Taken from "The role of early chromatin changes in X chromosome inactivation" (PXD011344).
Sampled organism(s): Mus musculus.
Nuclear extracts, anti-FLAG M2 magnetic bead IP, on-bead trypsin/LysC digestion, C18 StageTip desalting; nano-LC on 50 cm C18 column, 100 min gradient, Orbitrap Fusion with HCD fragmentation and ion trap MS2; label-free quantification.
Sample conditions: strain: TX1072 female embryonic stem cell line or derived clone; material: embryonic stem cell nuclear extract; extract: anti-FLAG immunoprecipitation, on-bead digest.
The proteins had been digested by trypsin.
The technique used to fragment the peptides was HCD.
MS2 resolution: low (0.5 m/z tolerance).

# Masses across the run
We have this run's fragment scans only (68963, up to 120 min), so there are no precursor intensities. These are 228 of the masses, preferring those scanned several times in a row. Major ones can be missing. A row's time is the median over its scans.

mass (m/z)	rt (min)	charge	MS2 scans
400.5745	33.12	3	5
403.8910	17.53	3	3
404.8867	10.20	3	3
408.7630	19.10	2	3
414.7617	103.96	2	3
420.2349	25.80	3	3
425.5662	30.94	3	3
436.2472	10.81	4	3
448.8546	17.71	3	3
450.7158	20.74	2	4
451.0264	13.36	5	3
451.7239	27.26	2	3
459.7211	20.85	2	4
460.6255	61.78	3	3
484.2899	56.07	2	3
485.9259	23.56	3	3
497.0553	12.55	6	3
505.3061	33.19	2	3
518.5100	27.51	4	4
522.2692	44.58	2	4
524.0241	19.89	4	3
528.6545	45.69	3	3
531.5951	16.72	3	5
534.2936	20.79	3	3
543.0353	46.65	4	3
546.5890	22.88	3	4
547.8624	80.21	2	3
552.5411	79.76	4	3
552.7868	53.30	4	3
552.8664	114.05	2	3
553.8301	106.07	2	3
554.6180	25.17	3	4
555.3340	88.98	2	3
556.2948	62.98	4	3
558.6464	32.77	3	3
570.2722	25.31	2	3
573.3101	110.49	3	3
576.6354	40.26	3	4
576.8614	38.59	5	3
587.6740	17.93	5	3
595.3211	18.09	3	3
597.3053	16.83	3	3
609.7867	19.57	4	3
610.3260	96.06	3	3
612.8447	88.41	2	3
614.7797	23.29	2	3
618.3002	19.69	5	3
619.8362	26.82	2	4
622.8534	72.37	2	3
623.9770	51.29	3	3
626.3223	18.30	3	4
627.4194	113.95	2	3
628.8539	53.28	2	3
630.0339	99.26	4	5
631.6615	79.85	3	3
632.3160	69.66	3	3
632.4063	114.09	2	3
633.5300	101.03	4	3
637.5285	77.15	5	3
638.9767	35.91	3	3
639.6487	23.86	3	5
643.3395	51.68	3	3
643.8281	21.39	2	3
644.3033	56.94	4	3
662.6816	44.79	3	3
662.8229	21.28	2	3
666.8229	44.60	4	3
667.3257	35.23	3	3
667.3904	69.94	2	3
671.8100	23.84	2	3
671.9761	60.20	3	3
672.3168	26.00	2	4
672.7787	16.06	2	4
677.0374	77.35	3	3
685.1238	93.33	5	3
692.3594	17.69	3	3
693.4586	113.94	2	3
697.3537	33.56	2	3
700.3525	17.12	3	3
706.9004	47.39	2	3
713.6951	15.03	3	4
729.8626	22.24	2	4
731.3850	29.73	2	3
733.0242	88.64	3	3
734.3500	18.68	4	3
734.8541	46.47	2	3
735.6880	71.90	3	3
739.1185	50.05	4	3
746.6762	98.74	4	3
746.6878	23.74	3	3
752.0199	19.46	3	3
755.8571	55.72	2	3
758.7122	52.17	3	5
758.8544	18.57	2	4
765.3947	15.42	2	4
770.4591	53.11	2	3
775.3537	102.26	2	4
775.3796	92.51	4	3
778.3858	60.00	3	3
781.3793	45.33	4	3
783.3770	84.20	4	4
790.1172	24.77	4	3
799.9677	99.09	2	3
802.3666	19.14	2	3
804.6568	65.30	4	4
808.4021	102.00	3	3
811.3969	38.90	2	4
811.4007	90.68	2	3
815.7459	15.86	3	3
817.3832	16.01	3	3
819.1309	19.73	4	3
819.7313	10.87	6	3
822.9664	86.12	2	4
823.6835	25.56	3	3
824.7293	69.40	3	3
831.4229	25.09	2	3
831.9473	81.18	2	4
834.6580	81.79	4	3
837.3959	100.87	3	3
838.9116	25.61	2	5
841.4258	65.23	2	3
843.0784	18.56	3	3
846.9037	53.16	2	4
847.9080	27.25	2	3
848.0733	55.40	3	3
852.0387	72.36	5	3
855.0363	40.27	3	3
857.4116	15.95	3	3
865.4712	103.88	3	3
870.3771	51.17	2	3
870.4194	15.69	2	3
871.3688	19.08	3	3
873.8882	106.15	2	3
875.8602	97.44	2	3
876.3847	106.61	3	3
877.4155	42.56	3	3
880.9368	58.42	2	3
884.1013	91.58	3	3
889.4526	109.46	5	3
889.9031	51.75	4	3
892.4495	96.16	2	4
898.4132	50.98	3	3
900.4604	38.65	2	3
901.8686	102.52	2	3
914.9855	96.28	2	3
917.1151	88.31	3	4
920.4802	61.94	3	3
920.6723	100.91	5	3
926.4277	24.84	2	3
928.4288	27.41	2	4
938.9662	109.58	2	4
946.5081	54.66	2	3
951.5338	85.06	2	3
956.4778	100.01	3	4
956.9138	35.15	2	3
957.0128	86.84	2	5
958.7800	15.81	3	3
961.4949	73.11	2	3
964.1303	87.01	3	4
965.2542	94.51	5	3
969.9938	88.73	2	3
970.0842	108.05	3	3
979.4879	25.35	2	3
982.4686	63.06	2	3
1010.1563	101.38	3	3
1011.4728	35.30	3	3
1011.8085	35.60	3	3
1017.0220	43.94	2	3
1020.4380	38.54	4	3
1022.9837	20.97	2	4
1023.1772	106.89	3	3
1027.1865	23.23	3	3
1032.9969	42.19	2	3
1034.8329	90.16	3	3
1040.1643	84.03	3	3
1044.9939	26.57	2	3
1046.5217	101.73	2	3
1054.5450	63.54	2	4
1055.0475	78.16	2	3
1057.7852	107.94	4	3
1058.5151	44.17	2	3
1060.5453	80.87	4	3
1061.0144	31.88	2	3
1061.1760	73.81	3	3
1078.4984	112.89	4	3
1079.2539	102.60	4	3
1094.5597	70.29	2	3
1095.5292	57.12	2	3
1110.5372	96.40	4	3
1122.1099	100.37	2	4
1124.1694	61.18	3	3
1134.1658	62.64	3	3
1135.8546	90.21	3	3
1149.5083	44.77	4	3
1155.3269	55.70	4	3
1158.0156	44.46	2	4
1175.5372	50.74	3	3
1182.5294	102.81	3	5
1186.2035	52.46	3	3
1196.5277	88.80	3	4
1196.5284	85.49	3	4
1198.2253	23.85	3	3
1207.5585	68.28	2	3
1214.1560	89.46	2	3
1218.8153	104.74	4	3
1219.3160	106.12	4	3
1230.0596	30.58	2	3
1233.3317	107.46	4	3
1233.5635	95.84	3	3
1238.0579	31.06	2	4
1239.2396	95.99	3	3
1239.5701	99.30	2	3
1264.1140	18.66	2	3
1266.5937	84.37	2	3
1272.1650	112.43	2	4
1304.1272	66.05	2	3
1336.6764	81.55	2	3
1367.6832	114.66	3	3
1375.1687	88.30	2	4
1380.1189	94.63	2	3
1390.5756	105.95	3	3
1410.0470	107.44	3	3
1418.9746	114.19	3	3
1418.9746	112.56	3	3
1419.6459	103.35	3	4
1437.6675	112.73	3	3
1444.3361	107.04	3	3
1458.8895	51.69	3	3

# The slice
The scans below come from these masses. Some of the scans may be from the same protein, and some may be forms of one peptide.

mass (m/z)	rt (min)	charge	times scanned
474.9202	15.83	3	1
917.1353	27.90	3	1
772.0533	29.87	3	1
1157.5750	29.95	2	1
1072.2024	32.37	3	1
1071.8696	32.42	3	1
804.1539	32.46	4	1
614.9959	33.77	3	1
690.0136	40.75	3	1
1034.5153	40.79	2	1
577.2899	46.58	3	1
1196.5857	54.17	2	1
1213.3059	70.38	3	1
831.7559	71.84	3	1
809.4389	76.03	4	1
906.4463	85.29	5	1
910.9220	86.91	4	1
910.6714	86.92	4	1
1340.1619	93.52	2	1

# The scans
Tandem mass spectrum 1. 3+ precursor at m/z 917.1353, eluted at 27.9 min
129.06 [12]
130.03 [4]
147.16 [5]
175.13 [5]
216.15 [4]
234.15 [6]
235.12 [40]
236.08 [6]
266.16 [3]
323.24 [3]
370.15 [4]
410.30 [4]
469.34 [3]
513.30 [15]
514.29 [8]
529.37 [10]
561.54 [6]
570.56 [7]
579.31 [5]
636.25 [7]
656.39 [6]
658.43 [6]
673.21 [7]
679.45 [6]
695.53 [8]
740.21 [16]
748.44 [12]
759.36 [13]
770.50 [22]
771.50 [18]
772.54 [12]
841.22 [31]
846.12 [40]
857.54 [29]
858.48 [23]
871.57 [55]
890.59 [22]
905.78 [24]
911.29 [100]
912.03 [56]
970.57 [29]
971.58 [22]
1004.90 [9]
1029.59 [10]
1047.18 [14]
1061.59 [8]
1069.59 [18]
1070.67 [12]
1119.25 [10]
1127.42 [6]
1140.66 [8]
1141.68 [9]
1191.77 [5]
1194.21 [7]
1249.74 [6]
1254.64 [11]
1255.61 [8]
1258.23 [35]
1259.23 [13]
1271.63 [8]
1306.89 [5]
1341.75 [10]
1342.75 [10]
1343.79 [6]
Peak identities:
m/z 175.13: y1 +R
m/z 529.37: y5
m/z 770.50: y8 +PGS
m/z 857.54: y9 +S
m/z 970.57: y10 +I
m/z 1069.59: y11 +V
m/z 1140.66: y12 +A
m/z 1341.75: y14 +SN
m/z 740.21: y15²⁺ +H
m/z 1061.59: y22²⁺
m/z 1258.23: y26²⁺
m/z 1306.89: y27²⁺ +P
m/z 871.57: y27³⁺
m/z 235.12: b2 +HP
m/z 1271.63: b13
m/z 636.25: b13²⁺
m/z 748.44: b15²⁺ +HS
m/z 841.22: b17²⁺ +NA
m/z 890.59: b18²⁺ +V
m/z 656.39: y7-NH3
m/z 1254.64: y13 or b13-NH3
m/z 911.29: p-H2O³⁺
m/z 971.58: y10 isotope
m/z 1070.67: y11 isotope
m/z 1342.75: y14 isotope
Suggested sequence: HPGAHQGN(+0.98)LASSLHSNAVISPGSPSLGR
ID confidence: speculative, 25%
Runners-up: HPGAHQGNLASSLHSN(+0.98)AVISPGSPSLGR (speculative, 10%); HPGAHQ(+0.98)GNLASSLHSNAVISPGSPSLGR (speculative, 5%); other (tentative, 60%)
The fragments leave the site open.
Source protein: Tensin-1 (Tns1, E9Q0S6), if the peptide is right

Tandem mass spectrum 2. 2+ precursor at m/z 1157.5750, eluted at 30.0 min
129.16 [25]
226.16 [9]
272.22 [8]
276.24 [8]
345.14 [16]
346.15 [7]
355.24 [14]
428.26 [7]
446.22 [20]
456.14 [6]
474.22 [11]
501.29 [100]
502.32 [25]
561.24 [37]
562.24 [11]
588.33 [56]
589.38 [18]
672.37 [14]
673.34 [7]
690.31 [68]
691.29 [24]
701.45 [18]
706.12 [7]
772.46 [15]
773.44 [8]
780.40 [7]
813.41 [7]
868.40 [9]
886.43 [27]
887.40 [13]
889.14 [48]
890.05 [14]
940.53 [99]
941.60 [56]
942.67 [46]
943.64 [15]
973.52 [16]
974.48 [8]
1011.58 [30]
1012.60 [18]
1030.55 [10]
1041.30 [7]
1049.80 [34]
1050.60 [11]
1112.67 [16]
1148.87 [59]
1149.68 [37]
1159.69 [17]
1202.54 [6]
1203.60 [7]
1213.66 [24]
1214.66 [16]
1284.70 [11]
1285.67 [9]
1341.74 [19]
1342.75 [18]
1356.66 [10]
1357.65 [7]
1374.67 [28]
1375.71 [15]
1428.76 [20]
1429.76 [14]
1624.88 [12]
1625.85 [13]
Peak identities:
m/z 276.24: y2 +EK
m/z 501.29: y4 +PQ
m/z 588.33: y5 +S
m/z 701.45: y6 +L
m/z 772.46: y7 +A
m/z 940.53: y9 +PA
m/z 1011.58: y10 +A
m/z 1112.67: y11 +T
m/z 1213.66: y12 +T
m/z 1284.70: y13 +A
m/z 1341.74: y14 +G
m/z 1428.76: y15 +S
m/z 1624.88: y17 +PV
m/z 813.41: y17²⁺
m/z 1049.80: y21²⁺
m/z 345.14: b3 +TDK
m/z 446.22: b4 +T
m/z 561.24: b5 +D
m/z 690.31: b6 +E
m/z 886.43: b8 +PV
m/z 973.52: b9 +S
m/z 1030.55: b10 +G
m/z 1202.54: b12 +AT
m/z 1374.67: b14 +TA
m/z 129.16: y1-H2O
m/z 706.12: y15-H2O²⁺
m/z 428.26: b4-H2O
m/z 672.37: b6-H2O
m/z 868.40: b8-H2O
m/z 1356.66: b14-H2O
m/z 1148.87: p-H2O²⁺
m/z 502.32: y4 isotope
m/z 562.24: b5 isotope
m/z 589.38: y5 isotope
m/z 691.29: b6 isotope
m/z 773.44: y7 isotope
m/z 887.40: b8 isotope
m/z 941.60: y9 isotope
m/z 974.48: b9 isotope
m/z 1012.60: y10 isotope
m/z 1214.66: y12 isotope
m/z 1285.67: y13 isotope
m/z 1342.75: y14 isotope
m/z 1375.71: b14 isotope
m/z 1429.76: y15 isotope
m/z 1625.85: y17 isotope
Suggested sequence: TDKTDEPVSGATTAPAALSPQEK
ID confidence: firm, 99%
Runners-up: none
Source protein: Tensin-1 (Tns1, E9Q0S6)

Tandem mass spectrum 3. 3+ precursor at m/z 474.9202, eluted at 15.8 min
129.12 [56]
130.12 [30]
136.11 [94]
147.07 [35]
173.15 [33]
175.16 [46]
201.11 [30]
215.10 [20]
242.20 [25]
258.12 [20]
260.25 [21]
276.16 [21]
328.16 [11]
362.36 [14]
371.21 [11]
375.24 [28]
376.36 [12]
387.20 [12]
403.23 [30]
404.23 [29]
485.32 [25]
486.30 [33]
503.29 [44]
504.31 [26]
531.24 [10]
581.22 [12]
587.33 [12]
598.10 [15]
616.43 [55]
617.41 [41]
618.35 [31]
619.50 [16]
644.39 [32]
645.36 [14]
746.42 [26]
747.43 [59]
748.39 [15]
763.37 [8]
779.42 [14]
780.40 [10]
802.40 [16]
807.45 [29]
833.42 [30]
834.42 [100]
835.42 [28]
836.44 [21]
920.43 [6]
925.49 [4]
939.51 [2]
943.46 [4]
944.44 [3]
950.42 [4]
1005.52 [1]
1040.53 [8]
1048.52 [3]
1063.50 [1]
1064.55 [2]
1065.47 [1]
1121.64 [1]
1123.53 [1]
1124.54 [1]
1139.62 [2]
Peak identities:
m/z 147.07: y1 +K
m/z 276.16: y2 +E
m/z 375.24: y3 +V
m/z 503.29: y4 +Q
m/z 616.43: y5 +L
m/z 779.42: y6 +Y
m/z 242.20: b2 +KI
m/z 371.21: b3 +E
m/z 587.33: b5 +SE
m/z 644.39: b6 +G
m/z 807.45: b7 +Y
m/z 920.43: b8 +L
m/z 1048.52: b9 +Q
m/z 129.12: y1-H2O
m/z 258.12: y2-H2O
m/z 485.32: y4-H2O
m/z 486.30: y4-NH3
m/z 136.11: Y immonium
m/z 645.36: b6 isotope
Suggested sequence: KIESEGYLQVEK
ID confidence: firm, 99%
Runners-up: none
Source protein: Centrosomal protein of 55 kDa (Cep55, Q8BT07)

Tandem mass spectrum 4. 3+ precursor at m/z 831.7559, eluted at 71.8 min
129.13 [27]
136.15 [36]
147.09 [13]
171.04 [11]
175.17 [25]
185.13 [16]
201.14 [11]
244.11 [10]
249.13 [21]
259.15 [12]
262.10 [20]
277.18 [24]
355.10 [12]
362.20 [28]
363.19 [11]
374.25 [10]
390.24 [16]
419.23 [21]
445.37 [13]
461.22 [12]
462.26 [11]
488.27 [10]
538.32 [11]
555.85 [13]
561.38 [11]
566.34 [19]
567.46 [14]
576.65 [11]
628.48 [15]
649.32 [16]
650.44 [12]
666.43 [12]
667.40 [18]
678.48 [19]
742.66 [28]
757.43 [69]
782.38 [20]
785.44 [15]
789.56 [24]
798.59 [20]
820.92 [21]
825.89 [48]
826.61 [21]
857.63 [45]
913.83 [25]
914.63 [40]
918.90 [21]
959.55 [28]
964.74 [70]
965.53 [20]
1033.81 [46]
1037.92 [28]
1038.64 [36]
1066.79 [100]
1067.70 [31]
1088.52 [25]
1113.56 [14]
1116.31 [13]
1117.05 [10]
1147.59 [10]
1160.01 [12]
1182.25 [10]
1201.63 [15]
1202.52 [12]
Peak identities:
m/z 175.17: y1 +R
m/z 262.10: y2 +S
m/z 488.27: y4 +PE
m/z 678.48: y11²⁺
m/z 742.66: y12²⁺ +Q
m/z 857.63: y14²⁺ +TE
m/z 964.74: y16²⁺ +TI
m/z 1037.92: y17²⁺ +F
m/z 1066.79: y18²⁺ +G
m/z 757.43: y19³⁺ +H
m/z 362.20: b3 +(-17.03)-QLH
m/z 419.23: b4 +G
m/z 566.34: b5 +F
m/z 667.40: b6 +T
m/z 1117.05: b19²⁺
m/z 1160.01: b20²⁺ +S
m/z 374.25: y3-NH3
m/z 649.32: b6-H2O
m/z 538.32: a5 or y13³⁺
m/z 825.89: p-H2O³⁺
Suggested sequence: (-17.03)-QLHGFTITEQPFPLQREPESR
ID confidence: firm, 99%
Runners-up: none
Source protein: Centrosomal protein of 55 kDa (Cep55, Q8BT07)

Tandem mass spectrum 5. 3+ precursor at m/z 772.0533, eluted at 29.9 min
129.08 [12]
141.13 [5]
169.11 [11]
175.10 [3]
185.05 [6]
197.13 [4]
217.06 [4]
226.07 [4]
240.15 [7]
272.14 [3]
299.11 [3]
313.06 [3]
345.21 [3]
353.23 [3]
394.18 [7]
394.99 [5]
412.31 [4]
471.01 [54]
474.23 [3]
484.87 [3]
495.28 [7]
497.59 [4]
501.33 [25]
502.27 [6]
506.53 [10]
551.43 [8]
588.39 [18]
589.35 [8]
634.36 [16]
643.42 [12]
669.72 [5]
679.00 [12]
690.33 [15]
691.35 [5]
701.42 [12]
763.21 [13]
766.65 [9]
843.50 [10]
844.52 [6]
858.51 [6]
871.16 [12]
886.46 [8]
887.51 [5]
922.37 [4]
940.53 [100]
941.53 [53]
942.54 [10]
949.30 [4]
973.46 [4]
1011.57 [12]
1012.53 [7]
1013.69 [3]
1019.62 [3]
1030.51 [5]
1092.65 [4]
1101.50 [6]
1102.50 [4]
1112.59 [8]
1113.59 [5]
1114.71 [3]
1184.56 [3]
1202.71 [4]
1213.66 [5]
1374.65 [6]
Same neutral mass as scan 2, at another charge and at about the same time. Recurring here: scan 2's b14, y4, y5, y6, y9, y10, y11 and y12.
Peak identities:
m/z 501.33: y4
m/z 588.39: y5 +S
m/z 701.42: y6 +L
m/z 843.50: y8 +AA
m/z 940.53: y9 +P
m/z 471.01: y9²⁺
m/z 1011.57: y10 +A
m/z 506.53: y10²⁺
m/z 1112.59: y11 +T
m/z 1213.66: y12 +T
m/z 217.06: b2 +TD
m/z 345.21: b3 +K
m/z 690.33: b6 +TDE
m/z 394.18: b7²⁺ +P
m/z 886.46: b8 +V
m/z 973.46: b9 +S
m/z 1030.51: b10 +G
m/z 1101.50: b11 +A
m/z 551.43: b11²⁺
m/z 1202.71: b12 +T
m/z 1374.65: b14 +TA
m/z 129.08: y1-H2O
m/z 1184.56: b12-H2O
m/z 679.00: b14-H2O²⁺
m/z 763.21: b16-H2O²⁺ or b16-NH3²⁺
m/z 502.27: y4 isotope
m/z 589.35: y5 isotope
m/z 691.35: b6 isotope
m/z 844.52: y8 isotope
m/z 887.51: b8 isotope
m/z 941.53: y9 isotope
m/z 1102.50: b11 isotope
m/z 1113.59: y11 isotope
Suggested sequence: TDKTDEPVSGATTAPAALSPQEK
ID confidence: firm, 99%
Runners-up: none
Source protein: Tensin-1 (Tns1, E9Q0S6)

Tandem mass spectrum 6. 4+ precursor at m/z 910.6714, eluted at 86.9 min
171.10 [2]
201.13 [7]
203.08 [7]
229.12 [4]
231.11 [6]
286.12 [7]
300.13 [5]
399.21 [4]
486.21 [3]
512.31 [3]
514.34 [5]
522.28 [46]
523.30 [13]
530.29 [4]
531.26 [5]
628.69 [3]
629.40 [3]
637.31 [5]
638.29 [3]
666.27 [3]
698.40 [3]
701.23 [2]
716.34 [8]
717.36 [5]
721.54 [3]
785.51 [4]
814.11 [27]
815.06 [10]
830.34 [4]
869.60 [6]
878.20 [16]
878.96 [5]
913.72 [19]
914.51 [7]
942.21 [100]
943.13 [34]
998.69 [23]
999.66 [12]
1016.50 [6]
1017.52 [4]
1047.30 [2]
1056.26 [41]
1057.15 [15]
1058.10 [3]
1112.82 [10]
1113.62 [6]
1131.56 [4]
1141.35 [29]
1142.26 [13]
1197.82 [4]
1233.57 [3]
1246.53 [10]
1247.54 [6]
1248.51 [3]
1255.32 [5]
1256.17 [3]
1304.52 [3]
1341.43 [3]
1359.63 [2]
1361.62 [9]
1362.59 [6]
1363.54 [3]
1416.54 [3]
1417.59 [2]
Peak identities:
m/z 522.28: y4
m/z 637.31: y5 +D
m/z 785.51: y13²⁺
m/z 814.11: y14²⁺ +G
m/z 878.20: y15²⁺ +Q
m/z 913.72: y16²⁺ +A
m/z 942.21: y17²⁺ +G
m/z 1056.26: y19²⁺ +DI
m/z 1112.82: y20²⁺ +L
m/z 1141.35: y21²⁺ +G
m/z 1197.82: y22²⁺ +L
m/z 1255.32: y23²⁺ +D
m/z 231.11: b2 +TE
m/z 530.29: b5 +PMA
m/z 716.34: b6 +W
m/z 830.34: b7 +N
m/z 1131.56: b10 +ETA
m/z 1246.53: b11 +D
m/z 1359.63: b12 +L
m/z 1416.54: b13 +G
m/z 512.31: b5-H2O
m/z 203.08: a2
m/z 300.13: a3
m/z 998.69: y18²⁺ or b19-H2O²⁺
m/z 523.30: y4 isotope
m/z 1247.54: b11 isotope
m/z 1417.59: b13 isotope
Suggested sequence: TEPMAWNETADLGLDIGAQGEALGYRQDDPSYR
ID confidence: firm, 99%
Runners-up: none
Source protein: Catenin beta-1 (Ctnnb1, Q02248)

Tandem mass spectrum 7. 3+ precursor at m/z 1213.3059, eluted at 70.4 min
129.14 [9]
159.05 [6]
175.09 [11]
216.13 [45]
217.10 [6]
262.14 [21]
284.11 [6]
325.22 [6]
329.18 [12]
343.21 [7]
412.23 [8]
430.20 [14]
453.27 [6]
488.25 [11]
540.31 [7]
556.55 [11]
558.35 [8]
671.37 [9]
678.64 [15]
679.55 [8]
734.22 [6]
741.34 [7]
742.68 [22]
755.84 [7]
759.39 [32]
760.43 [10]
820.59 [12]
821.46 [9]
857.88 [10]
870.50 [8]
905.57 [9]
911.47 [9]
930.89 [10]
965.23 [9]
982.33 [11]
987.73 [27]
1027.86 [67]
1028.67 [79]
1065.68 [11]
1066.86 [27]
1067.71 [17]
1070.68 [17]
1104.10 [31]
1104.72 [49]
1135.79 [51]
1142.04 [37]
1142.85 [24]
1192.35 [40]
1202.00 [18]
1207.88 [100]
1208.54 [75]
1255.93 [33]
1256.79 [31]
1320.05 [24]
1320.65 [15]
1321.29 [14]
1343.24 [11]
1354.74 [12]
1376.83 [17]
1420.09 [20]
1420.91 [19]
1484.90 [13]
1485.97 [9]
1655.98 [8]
Against scan 4, the neutral mass is about 1144.65 Da heavier. Recurring here: scan 4's y1, y2, y4, y11²⁺, y12²⁺ and y18²⁺.
Peak identities:
m/z 175.09: y1 +R
m/z 262.14: y2 +S
m/z 488.25: y4 +PE
m/z 556.55: y9²⁺
m/z 678.64: y11²⁺ +PF
m/z 742.68: y12²⁺ +Q
m/z 1066.86: y18²⁺
m/z 1255.93: y21²⁺ +QLH
m/z 1320.05: y22²⁺ +K
m/z 1420.09: y24²⁺ +SL
m/z 1027.86: y26³⁺ +LE
m/z 1070.68: y27³⁺ +Q
m/z 1104.10: y28³⁺ +T
m/z 216.13: b2 +SQ
m/z 329.18: b3 +I
m/z 430.20: b4 +T
m/z 558.35: b5 +Q
m/z 671.37: b6 +L
m/z 412.23: b4-H2O
m/z 540.31: b5-H2O
m/z 870.50: b8-NH3
m/z 1142.04: b20²⁺ or y29³⁺
Suggested sequence: SQITQLESLKQLHGFTITEQPFPLQREPESR
ID confidence: firm, 99%
Runners-up: none
Source protein: Centrosomal protein of 55 kDa (Cep55, Q8BT07)

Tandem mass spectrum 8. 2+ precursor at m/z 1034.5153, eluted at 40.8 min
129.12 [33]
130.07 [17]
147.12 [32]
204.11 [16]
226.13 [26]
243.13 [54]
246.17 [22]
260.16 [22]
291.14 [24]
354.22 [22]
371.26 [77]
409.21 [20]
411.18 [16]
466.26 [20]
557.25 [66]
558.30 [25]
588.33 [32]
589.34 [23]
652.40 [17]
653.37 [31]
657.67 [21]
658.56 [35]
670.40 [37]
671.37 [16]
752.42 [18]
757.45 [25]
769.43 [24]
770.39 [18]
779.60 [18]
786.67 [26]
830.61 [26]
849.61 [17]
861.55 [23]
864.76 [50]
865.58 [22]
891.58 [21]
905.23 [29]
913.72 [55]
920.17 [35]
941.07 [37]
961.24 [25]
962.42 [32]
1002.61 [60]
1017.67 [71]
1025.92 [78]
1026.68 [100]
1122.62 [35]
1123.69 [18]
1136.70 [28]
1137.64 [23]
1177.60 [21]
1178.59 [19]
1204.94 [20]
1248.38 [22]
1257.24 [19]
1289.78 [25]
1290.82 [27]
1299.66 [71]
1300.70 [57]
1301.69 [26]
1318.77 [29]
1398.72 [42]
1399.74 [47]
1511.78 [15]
Peak identities:
m/z 147.12: y1 +K
m/z 246.17: y2 +V
m/z 409.21: y3 +Y
m/z 1136.70: y9
m/z 1299.66: y10 +Y
m/z 1398.72: y11 +V
m/z 1511.78: y12 +L
m/z 849.61: y13²⁺ +W
m/z 913.72: y14²⁺ +Q
m/z 243.13: b2 +NQ
m/z 371.26: b3 +Q
m/z 557.25: b4 +W
m/z 670.40: b5 +L
m/z 769.43: b6 +V
m/z 830.61: b13²⁺
m/z 129.12: y1-H2O
m/z 226.13: b2-NH3
m/z 354.22: b3-NH3
m/z 652.40: b5-H2O
m/z 653.37: b5-NH3
m/z 752.42: b6-NH3
m/z 1025.92: p-H2O²⁺
m/z 558.30: b4 isotope
m/z 671.37: b5 isotope
m/z 1137.64: y9 isotope
m/z 1300.70: y10 isotope
Suggested sequence: NQQWLVYDQQREAYVK
ID confidence: firm, 99%
Runners-up: none
Source protein: Centrosomal protein of 55 kDa (Cep55, Q8BT07)

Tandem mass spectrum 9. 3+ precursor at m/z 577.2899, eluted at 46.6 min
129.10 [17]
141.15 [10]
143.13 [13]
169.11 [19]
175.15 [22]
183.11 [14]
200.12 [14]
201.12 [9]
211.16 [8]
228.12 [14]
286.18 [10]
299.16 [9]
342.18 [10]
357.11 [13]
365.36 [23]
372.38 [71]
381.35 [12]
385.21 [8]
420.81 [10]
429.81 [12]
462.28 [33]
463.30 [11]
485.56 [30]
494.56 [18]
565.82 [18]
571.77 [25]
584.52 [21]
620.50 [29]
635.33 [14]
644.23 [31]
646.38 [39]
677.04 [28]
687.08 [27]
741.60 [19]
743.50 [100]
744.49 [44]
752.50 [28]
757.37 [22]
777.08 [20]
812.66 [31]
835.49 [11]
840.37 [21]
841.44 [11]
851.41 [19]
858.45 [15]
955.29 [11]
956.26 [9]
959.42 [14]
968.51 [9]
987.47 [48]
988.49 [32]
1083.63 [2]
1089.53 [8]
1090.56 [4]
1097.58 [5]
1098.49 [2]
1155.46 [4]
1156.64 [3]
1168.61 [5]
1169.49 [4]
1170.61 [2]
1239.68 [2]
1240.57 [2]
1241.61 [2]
Peak identities:
m/z 175.15: y1 +R
m/z 462.28: y4 +CAL
m/z 646.38: y6 +AI
m/z 743.50: y7 +P
m/z 372.38: y7²⁺
m/z 129.10: b2 +AG
m/z 644.23: b6
m/z 757.37: b7 +I
m/z 858.45: b8 +T
m/z 429.81: b8²⁺
m/z 987.47: b9 +E
m/z 494.56: b9²⁺
m/z 1155.46: b11 +PA
m/z 342.18: y3-NH3
m/z 840.37: b8-H2O
m/z 420.81: b8-H2O²⁺
m/z 463.30: y4 isotope
m/z 744.49: y7 isotope
m/z 841.44: b8-H2O isotope
m/z 988.49: b9 isotope
m/z 1156.64: b11 isotope
Suggested sequence: AGDREDITEPAICALR
ID confidence: firm, 99%
Runners-up: none
Source protein: Catenin beta-1 (Ctnnb1, Q02248)

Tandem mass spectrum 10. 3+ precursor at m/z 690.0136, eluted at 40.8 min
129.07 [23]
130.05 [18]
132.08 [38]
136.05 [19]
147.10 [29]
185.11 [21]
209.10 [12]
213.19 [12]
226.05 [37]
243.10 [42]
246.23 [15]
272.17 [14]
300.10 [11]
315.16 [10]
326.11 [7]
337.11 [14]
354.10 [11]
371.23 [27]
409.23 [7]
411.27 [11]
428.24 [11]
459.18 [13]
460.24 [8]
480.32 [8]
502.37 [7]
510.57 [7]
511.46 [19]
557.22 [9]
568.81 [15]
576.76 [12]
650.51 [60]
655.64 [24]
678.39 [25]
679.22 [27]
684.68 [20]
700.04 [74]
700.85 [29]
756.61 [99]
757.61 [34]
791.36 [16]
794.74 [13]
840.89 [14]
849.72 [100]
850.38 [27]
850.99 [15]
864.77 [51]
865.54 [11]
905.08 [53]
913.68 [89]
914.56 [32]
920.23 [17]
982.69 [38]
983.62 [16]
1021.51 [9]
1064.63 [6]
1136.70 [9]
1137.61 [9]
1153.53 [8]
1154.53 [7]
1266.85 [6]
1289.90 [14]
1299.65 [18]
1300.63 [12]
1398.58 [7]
The same neutral mass as scan 8, at another charge and at about the same time. Shared peaks include that scan's y1, y2, y3, y9, y10, y11, y13²⁺ and y14²⁺.
Peak identities:
m/z 147.10: y1 +K
m/z 246.23: y2 +V
m/z 409.23: y3 +Y
m/z 480.32: y4 +A
m/z 1021.51: y8
m/z 511.46: y8²⁺
m/z 1136.70: y9 +D
m/z 568.81: y9²⁺
m/z 1299.65: y10 +Y
m/z 650.51: y10²⁺
m/z 1398.58: y11 +V
m/z 700.04: y11²⁺
m/z 756.61: y12²⁺ +L
m/z 849.72: y13²⁺ +W
m/z 913.68: y14²⁺ +Q
m/z 243.10: b2 +NQ
m/z 371.23: b3 +Q
m/z 557.22: b4 +W
m/z 794.74: b12²⁺
m/z 129.07: y1-H2O
m/z 502.37: y8-H2O²⁺
m/z 226.05: b2-NH3
m/z 354.10: b3-NH3
m/z 136.05: Y immonium
m/z 1300.63: y10 isotope
Suggested sequence: NQQWLVYDQQREAYVK
ID confidence: firm, 99%
Runners-up: none
Source protein: Centrosomal protein of 55 kDa (Cep55, Q8BT07)

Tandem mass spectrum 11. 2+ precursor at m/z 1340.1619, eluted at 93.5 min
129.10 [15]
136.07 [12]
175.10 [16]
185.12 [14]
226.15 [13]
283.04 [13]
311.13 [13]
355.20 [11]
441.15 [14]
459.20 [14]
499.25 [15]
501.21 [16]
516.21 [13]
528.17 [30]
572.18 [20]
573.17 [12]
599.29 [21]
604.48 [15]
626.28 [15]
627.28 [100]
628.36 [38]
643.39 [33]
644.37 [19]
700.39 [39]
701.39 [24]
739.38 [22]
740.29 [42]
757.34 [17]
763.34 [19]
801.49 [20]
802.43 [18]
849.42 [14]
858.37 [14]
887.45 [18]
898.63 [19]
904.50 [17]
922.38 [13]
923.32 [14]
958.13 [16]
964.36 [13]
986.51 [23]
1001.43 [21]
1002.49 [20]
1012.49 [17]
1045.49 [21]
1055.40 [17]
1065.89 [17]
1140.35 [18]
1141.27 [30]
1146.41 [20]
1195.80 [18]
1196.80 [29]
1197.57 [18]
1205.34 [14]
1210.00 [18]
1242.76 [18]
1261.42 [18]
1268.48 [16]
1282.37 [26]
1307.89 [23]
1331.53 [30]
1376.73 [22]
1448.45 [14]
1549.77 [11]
Peak identities:
m/z 643.39: y6
m/z 700.39: y7 +G
m/z 801.49: y8 +T
m/z 1376.73: y13
m/z 757.34: b8
m/z 904.50: b9 +F
m/z 1549.77: b15
m/z 129.10: y1-H2O
m/z 311.13: b4-NH3
m/z 528.17: b6-NH3
m/z 626.28: b7-H2O
m/z 627.28: b7-NH3
m/z 739.38: b8-H2O
m/z 740.29: b8-NH3
m/z 887.45: b9-NH3
m/z 986.51: b10-NH3
m/z 1331.53: p-H2O²⁺
m/z 628.36: b7-NH3 isotope
Suggested sequence: QGAACNVLFVNSVDMESLTGPQAISK
ID confidence: good, 90%
Runners-up: none
Source protein: Tensin-1 (Tns1, E9Q0S6)

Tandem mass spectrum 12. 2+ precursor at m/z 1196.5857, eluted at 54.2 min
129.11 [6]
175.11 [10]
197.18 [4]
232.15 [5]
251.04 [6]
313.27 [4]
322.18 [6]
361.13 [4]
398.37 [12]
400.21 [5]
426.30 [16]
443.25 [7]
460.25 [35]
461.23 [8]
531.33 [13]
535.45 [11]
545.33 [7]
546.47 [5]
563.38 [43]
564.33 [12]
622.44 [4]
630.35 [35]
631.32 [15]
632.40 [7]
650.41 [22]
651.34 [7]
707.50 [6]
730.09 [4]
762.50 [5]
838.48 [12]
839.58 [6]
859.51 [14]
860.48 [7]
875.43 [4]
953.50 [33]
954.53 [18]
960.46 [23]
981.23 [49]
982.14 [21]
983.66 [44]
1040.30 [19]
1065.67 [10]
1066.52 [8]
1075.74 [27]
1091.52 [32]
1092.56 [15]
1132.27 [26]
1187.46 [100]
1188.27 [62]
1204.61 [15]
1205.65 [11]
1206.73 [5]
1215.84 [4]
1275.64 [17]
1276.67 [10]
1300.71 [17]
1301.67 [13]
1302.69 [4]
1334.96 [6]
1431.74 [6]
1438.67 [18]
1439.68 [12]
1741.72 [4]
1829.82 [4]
Peak identities: -
Suggested sequence: no peptide assigned

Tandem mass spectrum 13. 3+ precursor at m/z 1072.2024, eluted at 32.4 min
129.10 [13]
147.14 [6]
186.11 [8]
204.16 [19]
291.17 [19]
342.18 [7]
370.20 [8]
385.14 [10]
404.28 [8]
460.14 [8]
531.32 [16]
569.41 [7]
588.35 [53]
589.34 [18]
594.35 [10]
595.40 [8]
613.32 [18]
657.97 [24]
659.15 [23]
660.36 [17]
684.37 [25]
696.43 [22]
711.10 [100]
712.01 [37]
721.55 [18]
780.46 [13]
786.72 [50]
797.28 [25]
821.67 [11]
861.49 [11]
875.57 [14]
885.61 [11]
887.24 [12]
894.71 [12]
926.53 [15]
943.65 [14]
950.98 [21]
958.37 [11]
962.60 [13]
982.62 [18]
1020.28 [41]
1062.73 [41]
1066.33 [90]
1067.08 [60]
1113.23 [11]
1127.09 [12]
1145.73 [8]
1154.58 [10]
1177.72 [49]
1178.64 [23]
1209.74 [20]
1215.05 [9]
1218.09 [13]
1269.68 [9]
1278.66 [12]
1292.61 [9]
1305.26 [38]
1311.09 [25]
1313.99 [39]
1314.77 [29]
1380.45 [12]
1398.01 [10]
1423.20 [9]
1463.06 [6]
Peak identities:
m/z 147.14: y1 +K
m/z 204.16: y2 +G
m/z 291.17: y3 +S
m/z 404.28: y4 +L
m/z 588.35: y6 +PS
m/z 861.49: y9 +TTA
m/z 962.60: y10 +T
m/z 657.97: y14²⁺
m/z 786.72: y17²⁺ +SGI
m/z 684.37: y21³⁺
m/z 1218.09: y24²⁺ +Q(+0.98)QQ
m/z 1311.09: y25²⁺ +W
m/z 1423.20: y27²⁺ +SH
m/z 370.20: b4
m/z 594.35: b6 +SH
m/z 780.46: b7 +W
m/z 894.71: b16²⁺
m/z 950.98: b17²⁺ +I
m/z 1062.73: b19²⁺ +HS
m/z 1127.09: b21²⁺ +GA
m/z 1278.66: b24²⁺ +TTT
m/z 1313.99: b25²⁺ +A
m/z 1463.06: b28²⁺ +PSL
m/z 129.10: y1-H2O
m/z 885.61: b16-H2O²⁺
m/z 1269.68: b24-H2O²⁺
m/z 1305.26: b25-H2O²⁺
m/z 342.18: a4
m/z 1177.72: y13 or b22²⁺
m/z 1066.33: p-H2O³⁺
m/z 589.34: y6 isotope
Suggested sequence: KAAVSHWQ(+0.98)QQSYLDSGIHSGATTTAPSLSGK
ID confidence: speculative, 25%
Runners-up: KAAVSHWQQ(+0.98)QSYLDSGIHSGATTTAPSLSGK (speculative, 25%); KAAVSHWQQQ(+0.98)SYLDSGIHSGATTTAPSLSGK (speculative, 25%); KAAVSHWQQQSYLDSGIHSGATTTAPSLSGK selected as M+1 (speculative, 10%); other (speculative, 15%)
Source protein: Catenin beta-1 (Ctnnb1, Q02248)

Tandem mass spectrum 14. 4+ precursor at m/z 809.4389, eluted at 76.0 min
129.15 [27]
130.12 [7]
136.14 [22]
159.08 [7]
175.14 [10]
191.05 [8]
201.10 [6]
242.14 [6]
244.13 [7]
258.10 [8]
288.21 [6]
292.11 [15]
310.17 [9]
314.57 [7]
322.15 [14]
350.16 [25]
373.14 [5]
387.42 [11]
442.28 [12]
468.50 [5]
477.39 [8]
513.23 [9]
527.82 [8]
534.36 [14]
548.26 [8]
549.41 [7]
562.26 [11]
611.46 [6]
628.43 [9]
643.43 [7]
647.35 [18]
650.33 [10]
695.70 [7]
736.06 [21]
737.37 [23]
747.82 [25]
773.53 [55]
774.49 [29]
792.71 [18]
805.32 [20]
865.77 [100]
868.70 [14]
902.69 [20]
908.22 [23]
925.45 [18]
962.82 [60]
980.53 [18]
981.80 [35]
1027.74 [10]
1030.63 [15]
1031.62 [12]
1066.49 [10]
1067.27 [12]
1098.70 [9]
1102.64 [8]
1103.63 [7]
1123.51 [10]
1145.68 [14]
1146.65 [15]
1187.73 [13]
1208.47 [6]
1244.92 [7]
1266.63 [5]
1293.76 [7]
Peak identities:
m/z 175.14: y1 +R
m/z 288.21: y2 +I
m/z 201.10: y3²⁺ +I
m/z 548.26: y4 +F
m/z 310.17: y5²⁺ +A
m/z 773.53: y7 +PG
m/z 387.42: y7²⁺
m/z 902.69: y8 +E
m/z 1030.63: y9 +Q
m/z 1145.68: y10 +D
m/z 562.26: y15³⁺
m/z 865.77: y23³⁺
m/z 962.82: y25³⁺ +YK
m/z 350.16: b2 +YW
m/z 513.23: b3 +Y
m/z 980.53: b7
m/z 534.36: b8²⁺ +S
m/z 868.70: b14²⁺
m/z 925.45: b15²⁺ +L
m/z 981.80: b16²⁺ +L
m/z 736.06: b18³⁺ +KD
m/z 322.15: a2
m/z 628.43: y17³⁺ or y11-H2O²⁺
m/z 805.32: p-H2O⁴⁺
m/z 136.14: Y immonium
m/z 159.08: W immonium
m/z 774.49: y7 isotope
m/z 1031.62: y9 isotope
Suggested sequence: YWYKPEISREQAIALLKDQEPGAFIIR
ID confidence: firm, 99%
Runners-up: none
Source protein: Tensin-1 (Tns1, E9Q0S6)

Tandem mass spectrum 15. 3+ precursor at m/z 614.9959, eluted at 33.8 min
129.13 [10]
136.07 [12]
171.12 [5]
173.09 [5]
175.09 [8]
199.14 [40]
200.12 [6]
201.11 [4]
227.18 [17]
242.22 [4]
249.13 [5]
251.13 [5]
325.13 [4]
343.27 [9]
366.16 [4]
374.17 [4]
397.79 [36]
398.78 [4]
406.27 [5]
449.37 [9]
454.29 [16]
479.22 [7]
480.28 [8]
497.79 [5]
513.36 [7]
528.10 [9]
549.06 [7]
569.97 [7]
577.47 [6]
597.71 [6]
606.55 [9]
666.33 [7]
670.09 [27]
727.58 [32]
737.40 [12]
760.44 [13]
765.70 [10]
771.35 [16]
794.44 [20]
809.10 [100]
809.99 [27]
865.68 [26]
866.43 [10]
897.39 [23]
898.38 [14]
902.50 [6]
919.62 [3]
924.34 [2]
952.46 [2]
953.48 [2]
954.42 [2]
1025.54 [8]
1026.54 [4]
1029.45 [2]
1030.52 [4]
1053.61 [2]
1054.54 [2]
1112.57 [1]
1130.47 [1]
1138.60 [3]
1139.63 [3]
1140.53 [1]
Peak identities:
m/z 175.09: y1 +R
m/z 374.17: y3 +QA
m/z 760.44: y6 +QEE
m/z 897.39: y7 +H
m/z 449.37: y7²⁺
m/z 1025.54: y8 +K
m/z 513.36: y8²⁺
m/z 1138.60: y9 +L
m/z 569.97: y9²⁺
m/z 670.09: y11²⁺ +SL
m/z 727.58: y12²⁺ +D
m/z 809.10: y13²⁺ +Y
m/z 865.68: y14²⁺ +L
m/z 577.47: y14³⁺
m/z 227.18: b2 +IL
m/z 606.55: b10²⁺
m/z 199.14: a2
m/z 136.07: Y immonium
m/z 898.38: y7 isotope
m/z 1026.54: y8 isotope
m/z 1139.63: y9 isotope
Suggested sequence: ILYDSLLKHQEEQAR
ID confidence: firm, 99%
Runners-up: none
Source protein: Centrosomal protein of 55 kDa (Cep55, Q8BT07)

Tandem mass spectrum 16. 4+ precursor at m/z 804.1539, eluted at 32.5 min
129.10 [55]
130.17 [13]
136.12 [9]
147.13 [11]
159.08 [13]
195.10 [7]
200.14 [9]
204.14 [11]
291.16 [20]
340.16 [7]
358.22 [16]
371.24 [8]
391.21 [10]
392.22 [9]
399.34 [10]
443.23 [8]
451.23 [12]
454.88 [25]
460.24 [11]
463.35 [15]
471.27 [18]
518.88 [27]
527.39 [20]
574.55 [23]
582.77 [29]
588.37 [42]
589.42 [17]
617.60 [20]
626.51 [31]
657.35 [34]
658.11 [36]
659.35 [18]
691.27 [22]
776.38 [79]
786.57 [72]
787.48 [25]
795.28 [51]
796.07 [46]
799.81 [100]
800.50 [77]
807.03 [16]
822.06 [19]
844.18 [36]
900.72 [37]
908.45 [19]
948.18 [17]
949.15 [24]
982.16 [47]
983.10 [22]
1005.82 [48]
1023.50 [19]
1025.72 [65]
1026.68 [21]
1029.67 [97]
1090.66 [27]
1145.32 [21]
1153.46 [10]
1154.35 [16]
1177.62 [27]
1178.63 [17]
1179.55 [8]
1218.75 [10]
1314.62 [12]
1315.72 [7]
Peak identities:
m/z 147.13: y1 +K
m/z 204.14: y2 +G
m/z 291.16: y3 +S
m/z 588.37: y6 +PSL
m/z 1090.66: y12
m/z 1177.62: y13 +S
m/z 1314.62: y14 +H
m/z 658.11: y14²⁺
m/z 786.57: y17²⁺ +SGI
m/z 844.18: y18²⁺ +D
m/z 900.72: y19²⁺ +L
m/z 1025.72: y21²⁺ +SY
m/z 1153.46: y23²⁺ +QQ
m/z 949.15: y27³⁺
m/z 1005.82: y29³⁺ +AV
m/z 1029.67: y30³⁺ +A
m/z 200.14: b2 +KA
m/z 908.45: b8
m/z 454.88: b8²⁺
m/z 582.77: b10²⁺ +QQ
m/z 626.51: b11²⁺ +S
m/z 822.06: b14²⁺ +YLD
m/z 129.10: y1-H2O
m/z 1218.75: b23-H2O²⁺
m/z 518.88: b9²⁺ or y17-H2O³⁺
m/z 982.16: y20²⁺ or y28³⁺
m/z 1023.50: b30³⁺ or y30-H2O³⁺
m/z 799.81: p-H2O⁴⁺
m/z 136.12: Y immonium
m/z 159.08: W immonium
m/z 589.42: y6 isotope
m/z 1178.63: y13 isotope
m/z 1315.72: y14 isotope
Suggested sequence: KAAVSHWQQQSYLDSGIHSGATTTAPSLSGK
ID confidence: firm, 99%
Runners-up: none
Source protein: Catenin beta-1 (Ctnnb1, Q02248)

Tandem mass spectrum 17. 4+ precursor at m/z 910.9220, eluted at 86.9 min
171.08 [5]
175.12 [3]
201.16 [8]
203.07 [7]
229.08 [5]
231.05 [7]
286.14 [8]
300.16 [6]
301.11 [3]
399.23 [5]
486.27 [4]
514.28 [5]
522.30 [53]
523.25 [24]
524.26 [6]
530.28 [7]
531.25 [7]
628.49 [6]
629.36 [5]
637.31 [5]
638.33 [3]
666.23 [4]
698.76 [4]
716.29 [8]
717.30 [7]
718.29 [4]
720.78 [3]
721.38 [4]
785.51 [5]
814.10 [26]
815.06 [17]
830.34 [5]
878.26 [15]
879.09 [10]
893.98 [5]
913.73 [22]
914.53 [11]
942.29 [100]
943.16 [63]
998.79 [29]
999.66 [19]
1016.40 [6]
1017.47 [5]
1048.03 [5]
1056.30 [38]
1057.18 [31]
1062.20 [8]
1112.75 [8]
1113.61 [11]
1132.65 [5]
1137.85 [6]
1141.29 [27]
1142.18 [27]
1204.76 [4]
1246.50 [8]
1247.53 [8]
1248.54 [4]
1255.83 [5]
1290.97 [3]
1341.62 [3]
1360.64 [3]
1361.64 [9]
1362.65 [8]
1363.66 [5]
Peak identities:
m/z 175.12: y1 +R
m/z 522.30: y4 +PSY
m/z 637.31: y5 +D
m/z 785.51: y13²⁺
m/z 814.10: y14²⁺ +G
m/z 878.26: y15²⁺ +Q
m/z 913.73: y16²⁺ +A
m/z 942.29: y17²⁺ +G
m/z 1056.30: y19²⁺ +DI
m/z 1112.75: y20²⁺ +L
m/z 1141.29: y21²⁺ +G
m/z 231.05: b2 +TE
m/z 530.28: b5 +PMA
m/z 716.29: b6 +W
m/z 830.34: b7 +N
m/z 1246.50: b11
m/z 1113.61: b10-H2O
m/z 203.07: a2
m/z 300.16: a3
m/z 998.79: y18²⁺ or b19-H2O²⁺
m/z 523.25: y4 isotope
m/z 1247.53: b11 isotope
Suggested sequence: TEPMAWNETADLGLDIGAQGEALGYRQDDPSYR selected as M+1
ID confidence: speculative, 30%
Runners-up: TEPMAWNETADLGLDIGAQ(+0.98)GEALGYRQDDPSYR (speculative, 30%); TEPMAWNETADLGLDIGAQGEALGYRQ(+0.98)DDPSYR (speculative, 25%); other (speculative, 15%)
Source protein: Catenin beta-1 (Ctnnb1, Q02248)

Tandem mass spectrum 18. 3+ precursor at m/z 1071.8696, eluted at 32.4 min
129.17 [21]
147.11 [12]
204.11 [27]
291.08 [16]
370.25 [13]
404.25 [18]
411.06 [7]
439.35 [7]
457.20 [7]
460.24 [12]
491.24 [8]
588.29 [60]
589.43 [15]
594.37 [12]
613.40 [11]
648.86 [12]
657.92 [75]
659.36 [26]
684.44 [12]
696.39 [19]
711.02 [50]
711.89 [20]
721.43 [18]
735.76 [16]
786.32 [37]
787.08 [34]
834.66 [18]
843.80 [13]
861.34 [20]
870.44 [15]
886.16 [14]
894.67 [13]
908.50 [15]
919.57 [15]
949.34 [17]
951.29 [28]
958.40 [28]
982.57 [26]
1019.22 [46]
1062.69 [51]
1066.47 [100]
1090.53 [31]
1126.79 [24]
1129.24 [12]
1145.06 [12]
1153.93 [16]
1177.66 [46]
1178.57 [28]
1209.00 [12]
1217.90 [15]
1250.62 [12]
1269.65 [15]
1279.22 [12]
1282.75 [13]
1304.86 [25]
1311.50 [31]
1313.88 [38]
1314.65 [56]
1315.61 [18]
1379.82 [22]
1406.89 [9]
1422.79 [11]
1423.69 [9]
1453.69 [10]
The same neutral mass as scan 16, in a different charge state and at about the same time. Recurring here: scan 16's y6, y12, y13, y14, y14²⁺, y17²⁺, y18²⁺ and y23²⁺.
Peak identities:
m/z 147.11: y1 +K
m/z 204.11: y2 +G
m/z 291.08: y3 +S
m/z 404.25: y4 +L
m/z 491.24: y5 +S
m/z 588.29: y6 +P
m/z 659.36: y7 +A
m/z 861.34: y9 +TT
m/z 1090.53: y12 +GAT
m/z 1177.66: y13 +S
m/z 1314.65: y14 +H
m/z 657.92: y14²⁺
m/z 786.32: y17²⁺ +SGI
m/z 843.80: y18²⁺ +D
m/z 1153.93: y23²⁺
m/z 1217.90: y24²⁺ +Q
m/z 1422.79: y27²⁺ +SHW
m/z 370.25: b4
m/z 457.20: b5 +S
m/z 594.37: b6 +H
m/z 908.50: b8 +WQ
m/z 1019.22: b18²⁺
m/z 1062.69: b19²⁺ +S
m/z 1126.79: b21²⁺ +GA
m/z 1313.88: b25²⁺
m/z 129.17: y1-H2O
m/z 439.35: b5-H2O
m/z 1453.69: b28-NH3²⁺ or b28-H2O²⁺
m/z 589.43: y6 isotope
m/z 1178.57: y13 isotope
m/z 1315.61: y14 isotope
Suggested sequence: KAAVSHWQQQSYLDSGIHSGATTTAPSLSGK
ID confidence: firm, 99%
Runners-up: none
Source protein: Catenin beta-1 (Ctnnb1, Q02248)

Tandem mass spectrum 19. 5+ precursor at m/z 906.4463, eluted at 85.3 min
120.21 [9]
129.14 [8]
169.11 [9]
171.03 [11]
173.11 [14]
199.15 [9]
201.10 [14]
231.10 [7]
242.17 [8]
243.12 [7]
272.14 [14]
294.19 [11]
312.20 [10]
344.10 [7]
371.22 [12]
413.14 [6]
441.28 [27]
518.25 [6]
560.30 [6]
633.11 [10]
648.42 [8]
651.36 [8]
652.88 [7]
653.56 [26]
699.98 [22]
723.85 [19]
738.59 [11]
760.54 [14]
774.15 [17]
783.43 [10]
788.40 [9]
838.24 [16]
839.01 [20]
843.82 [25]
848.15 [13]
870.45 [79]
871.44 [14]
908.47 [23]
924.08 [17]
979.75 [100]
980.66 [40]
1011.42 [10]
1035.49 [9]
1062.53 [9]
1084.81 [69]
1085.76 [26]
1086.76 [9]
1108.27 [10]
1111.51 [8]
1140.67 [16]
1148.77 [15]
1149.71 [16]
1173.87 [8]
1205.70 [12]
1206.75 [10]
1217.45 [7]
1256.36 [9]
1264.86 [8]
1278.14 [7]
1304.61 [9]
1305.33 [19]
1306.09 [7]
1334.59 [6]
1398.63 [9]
Peak identities:
m/z 272.14: y2 +PR
m/z 651.36: y11²⁺
m/z 1398.63: y12 +P
m/z 699.98: y12²⁺
m/z 1084.81: y19²⁺
m/z 1256.36: y22²⁺ +TLE
m/z 1304.61: y23²⁺ +P
m/z 870.45: y23³⁺
m/z 1035.49: b9
m/z 518.25: b9²⁺
m/z 1148.77: b10 +L
m/z 1334.59: b12 +GE
m/z 173.11: a2
m/z 201.10: b2 or y3²⁺
m/z 979.75: y8 or y17²⁺
m/z 1205.70: b11 or y21²⁺
m/z 120.21: F immonium
Suggested sequence: SLFGEDEKELGEETEIIPTLEPLPPHEVPGHQSVFMNEPR selected as M+1
ID confidence: tentative, 55%
Runners-up: SLFGEDEKELGEETEIIPTLEPLPPHEVPGHQSVFMN(+0.98)EPR (speculative, 30%); other (speculative, 15%)
Source protein: Cleavage and polyadenylation specificity factor subunit 2 (Cpsf2, O35218)

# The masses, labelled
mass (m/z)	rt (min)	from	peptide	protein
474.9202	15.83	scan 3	KIESEGYLQVEK	Cep55
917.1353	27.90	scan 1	HPGAHQGN(+0.98)LASSLHSNAVISPGSPSLGR (only a guess)	Tns1, if the peptide is right
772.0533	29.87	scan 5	TDKTDEPVSGATTAPAALSPQEK	Tns1
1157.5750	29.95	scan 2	TDKTDEPVSGATTAPAALSPQEK	Tns1
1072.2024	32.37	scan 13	KAAVSHWQ(+0.98)QQSYLDSGIHSGATTTAPSLSGK (modification uncertain)	Ctnnb1
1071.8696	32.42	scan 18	KAAVSHWQQQSYLDSGIHSGATTTAPSLSGK	Ctnnb1
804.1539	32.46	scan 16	KAAVSHWQQQSYLDSGIHSGATTTAPSLSGK	Ctnnb1
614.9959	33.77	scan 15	ILYDSLLKHQEEQAR	Cep55
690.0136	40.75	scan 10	NQQWLVYDQQREAYVK	Cep55
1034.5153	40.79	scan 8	NQQWLVYDQQREAYVK	Cep55
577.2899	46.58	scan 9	AGDREDITEPAICALR	Ctnnb1
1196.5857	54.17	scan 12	no label	-
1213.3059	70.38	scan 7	SQITQLESLKQLHGFTITEQPFPLQREPESR	Cep55
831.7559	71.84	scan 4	(-17.03)-QLHGFTITEQPFPLQREPESR	Cep55
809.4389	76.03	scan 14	YWYKPEISREQAIALLKDQEPGAFIIR	Tns1
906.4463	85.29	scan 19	SLFGEDEKELGEETEIIPTLEPLPPHEVPGHQSVFMNEPR selected as M+1 (modification uncertain)	Cpsf2
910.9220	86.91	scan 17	TEPMAWNETADLGLDIGAQGEALGYRQDDPSYR selected as M+1 (modification uncertain)	Ctnnb1
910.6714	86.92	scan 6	TEPMAWNETADLGLDIGAQGEALGYRQDDPSYR	Ctnnb1
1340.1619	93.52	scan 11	QGAACNVLFVNSVDMESLTGPQAISK	Tns1

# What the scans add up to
- Scans 2, 5, 11 and 14: 3 peptides of Tensin-1 (Tns1, E9Q0S6). These scans cover residues 586-608, 1615-1641 and 1748-1773 of its 1888 residues. Scan 1 may belong here too.
- Scans 3, 4, 7, 8, 10 and 15: 5 peptides of Centrosomal protein of 55 kDa (Cep55, Q8BT07). These scans cover residues 181-196, 222-233, 333-347 and 388-418 of its 462 residues.
- Scans 6, 9, 13, 16, 17 and 18: 3 peptides of Catenin beta-1 (Ctnnb1, Q02248). These scans cover residues 19-49, 454-469 and 685-717 of its 781 residues.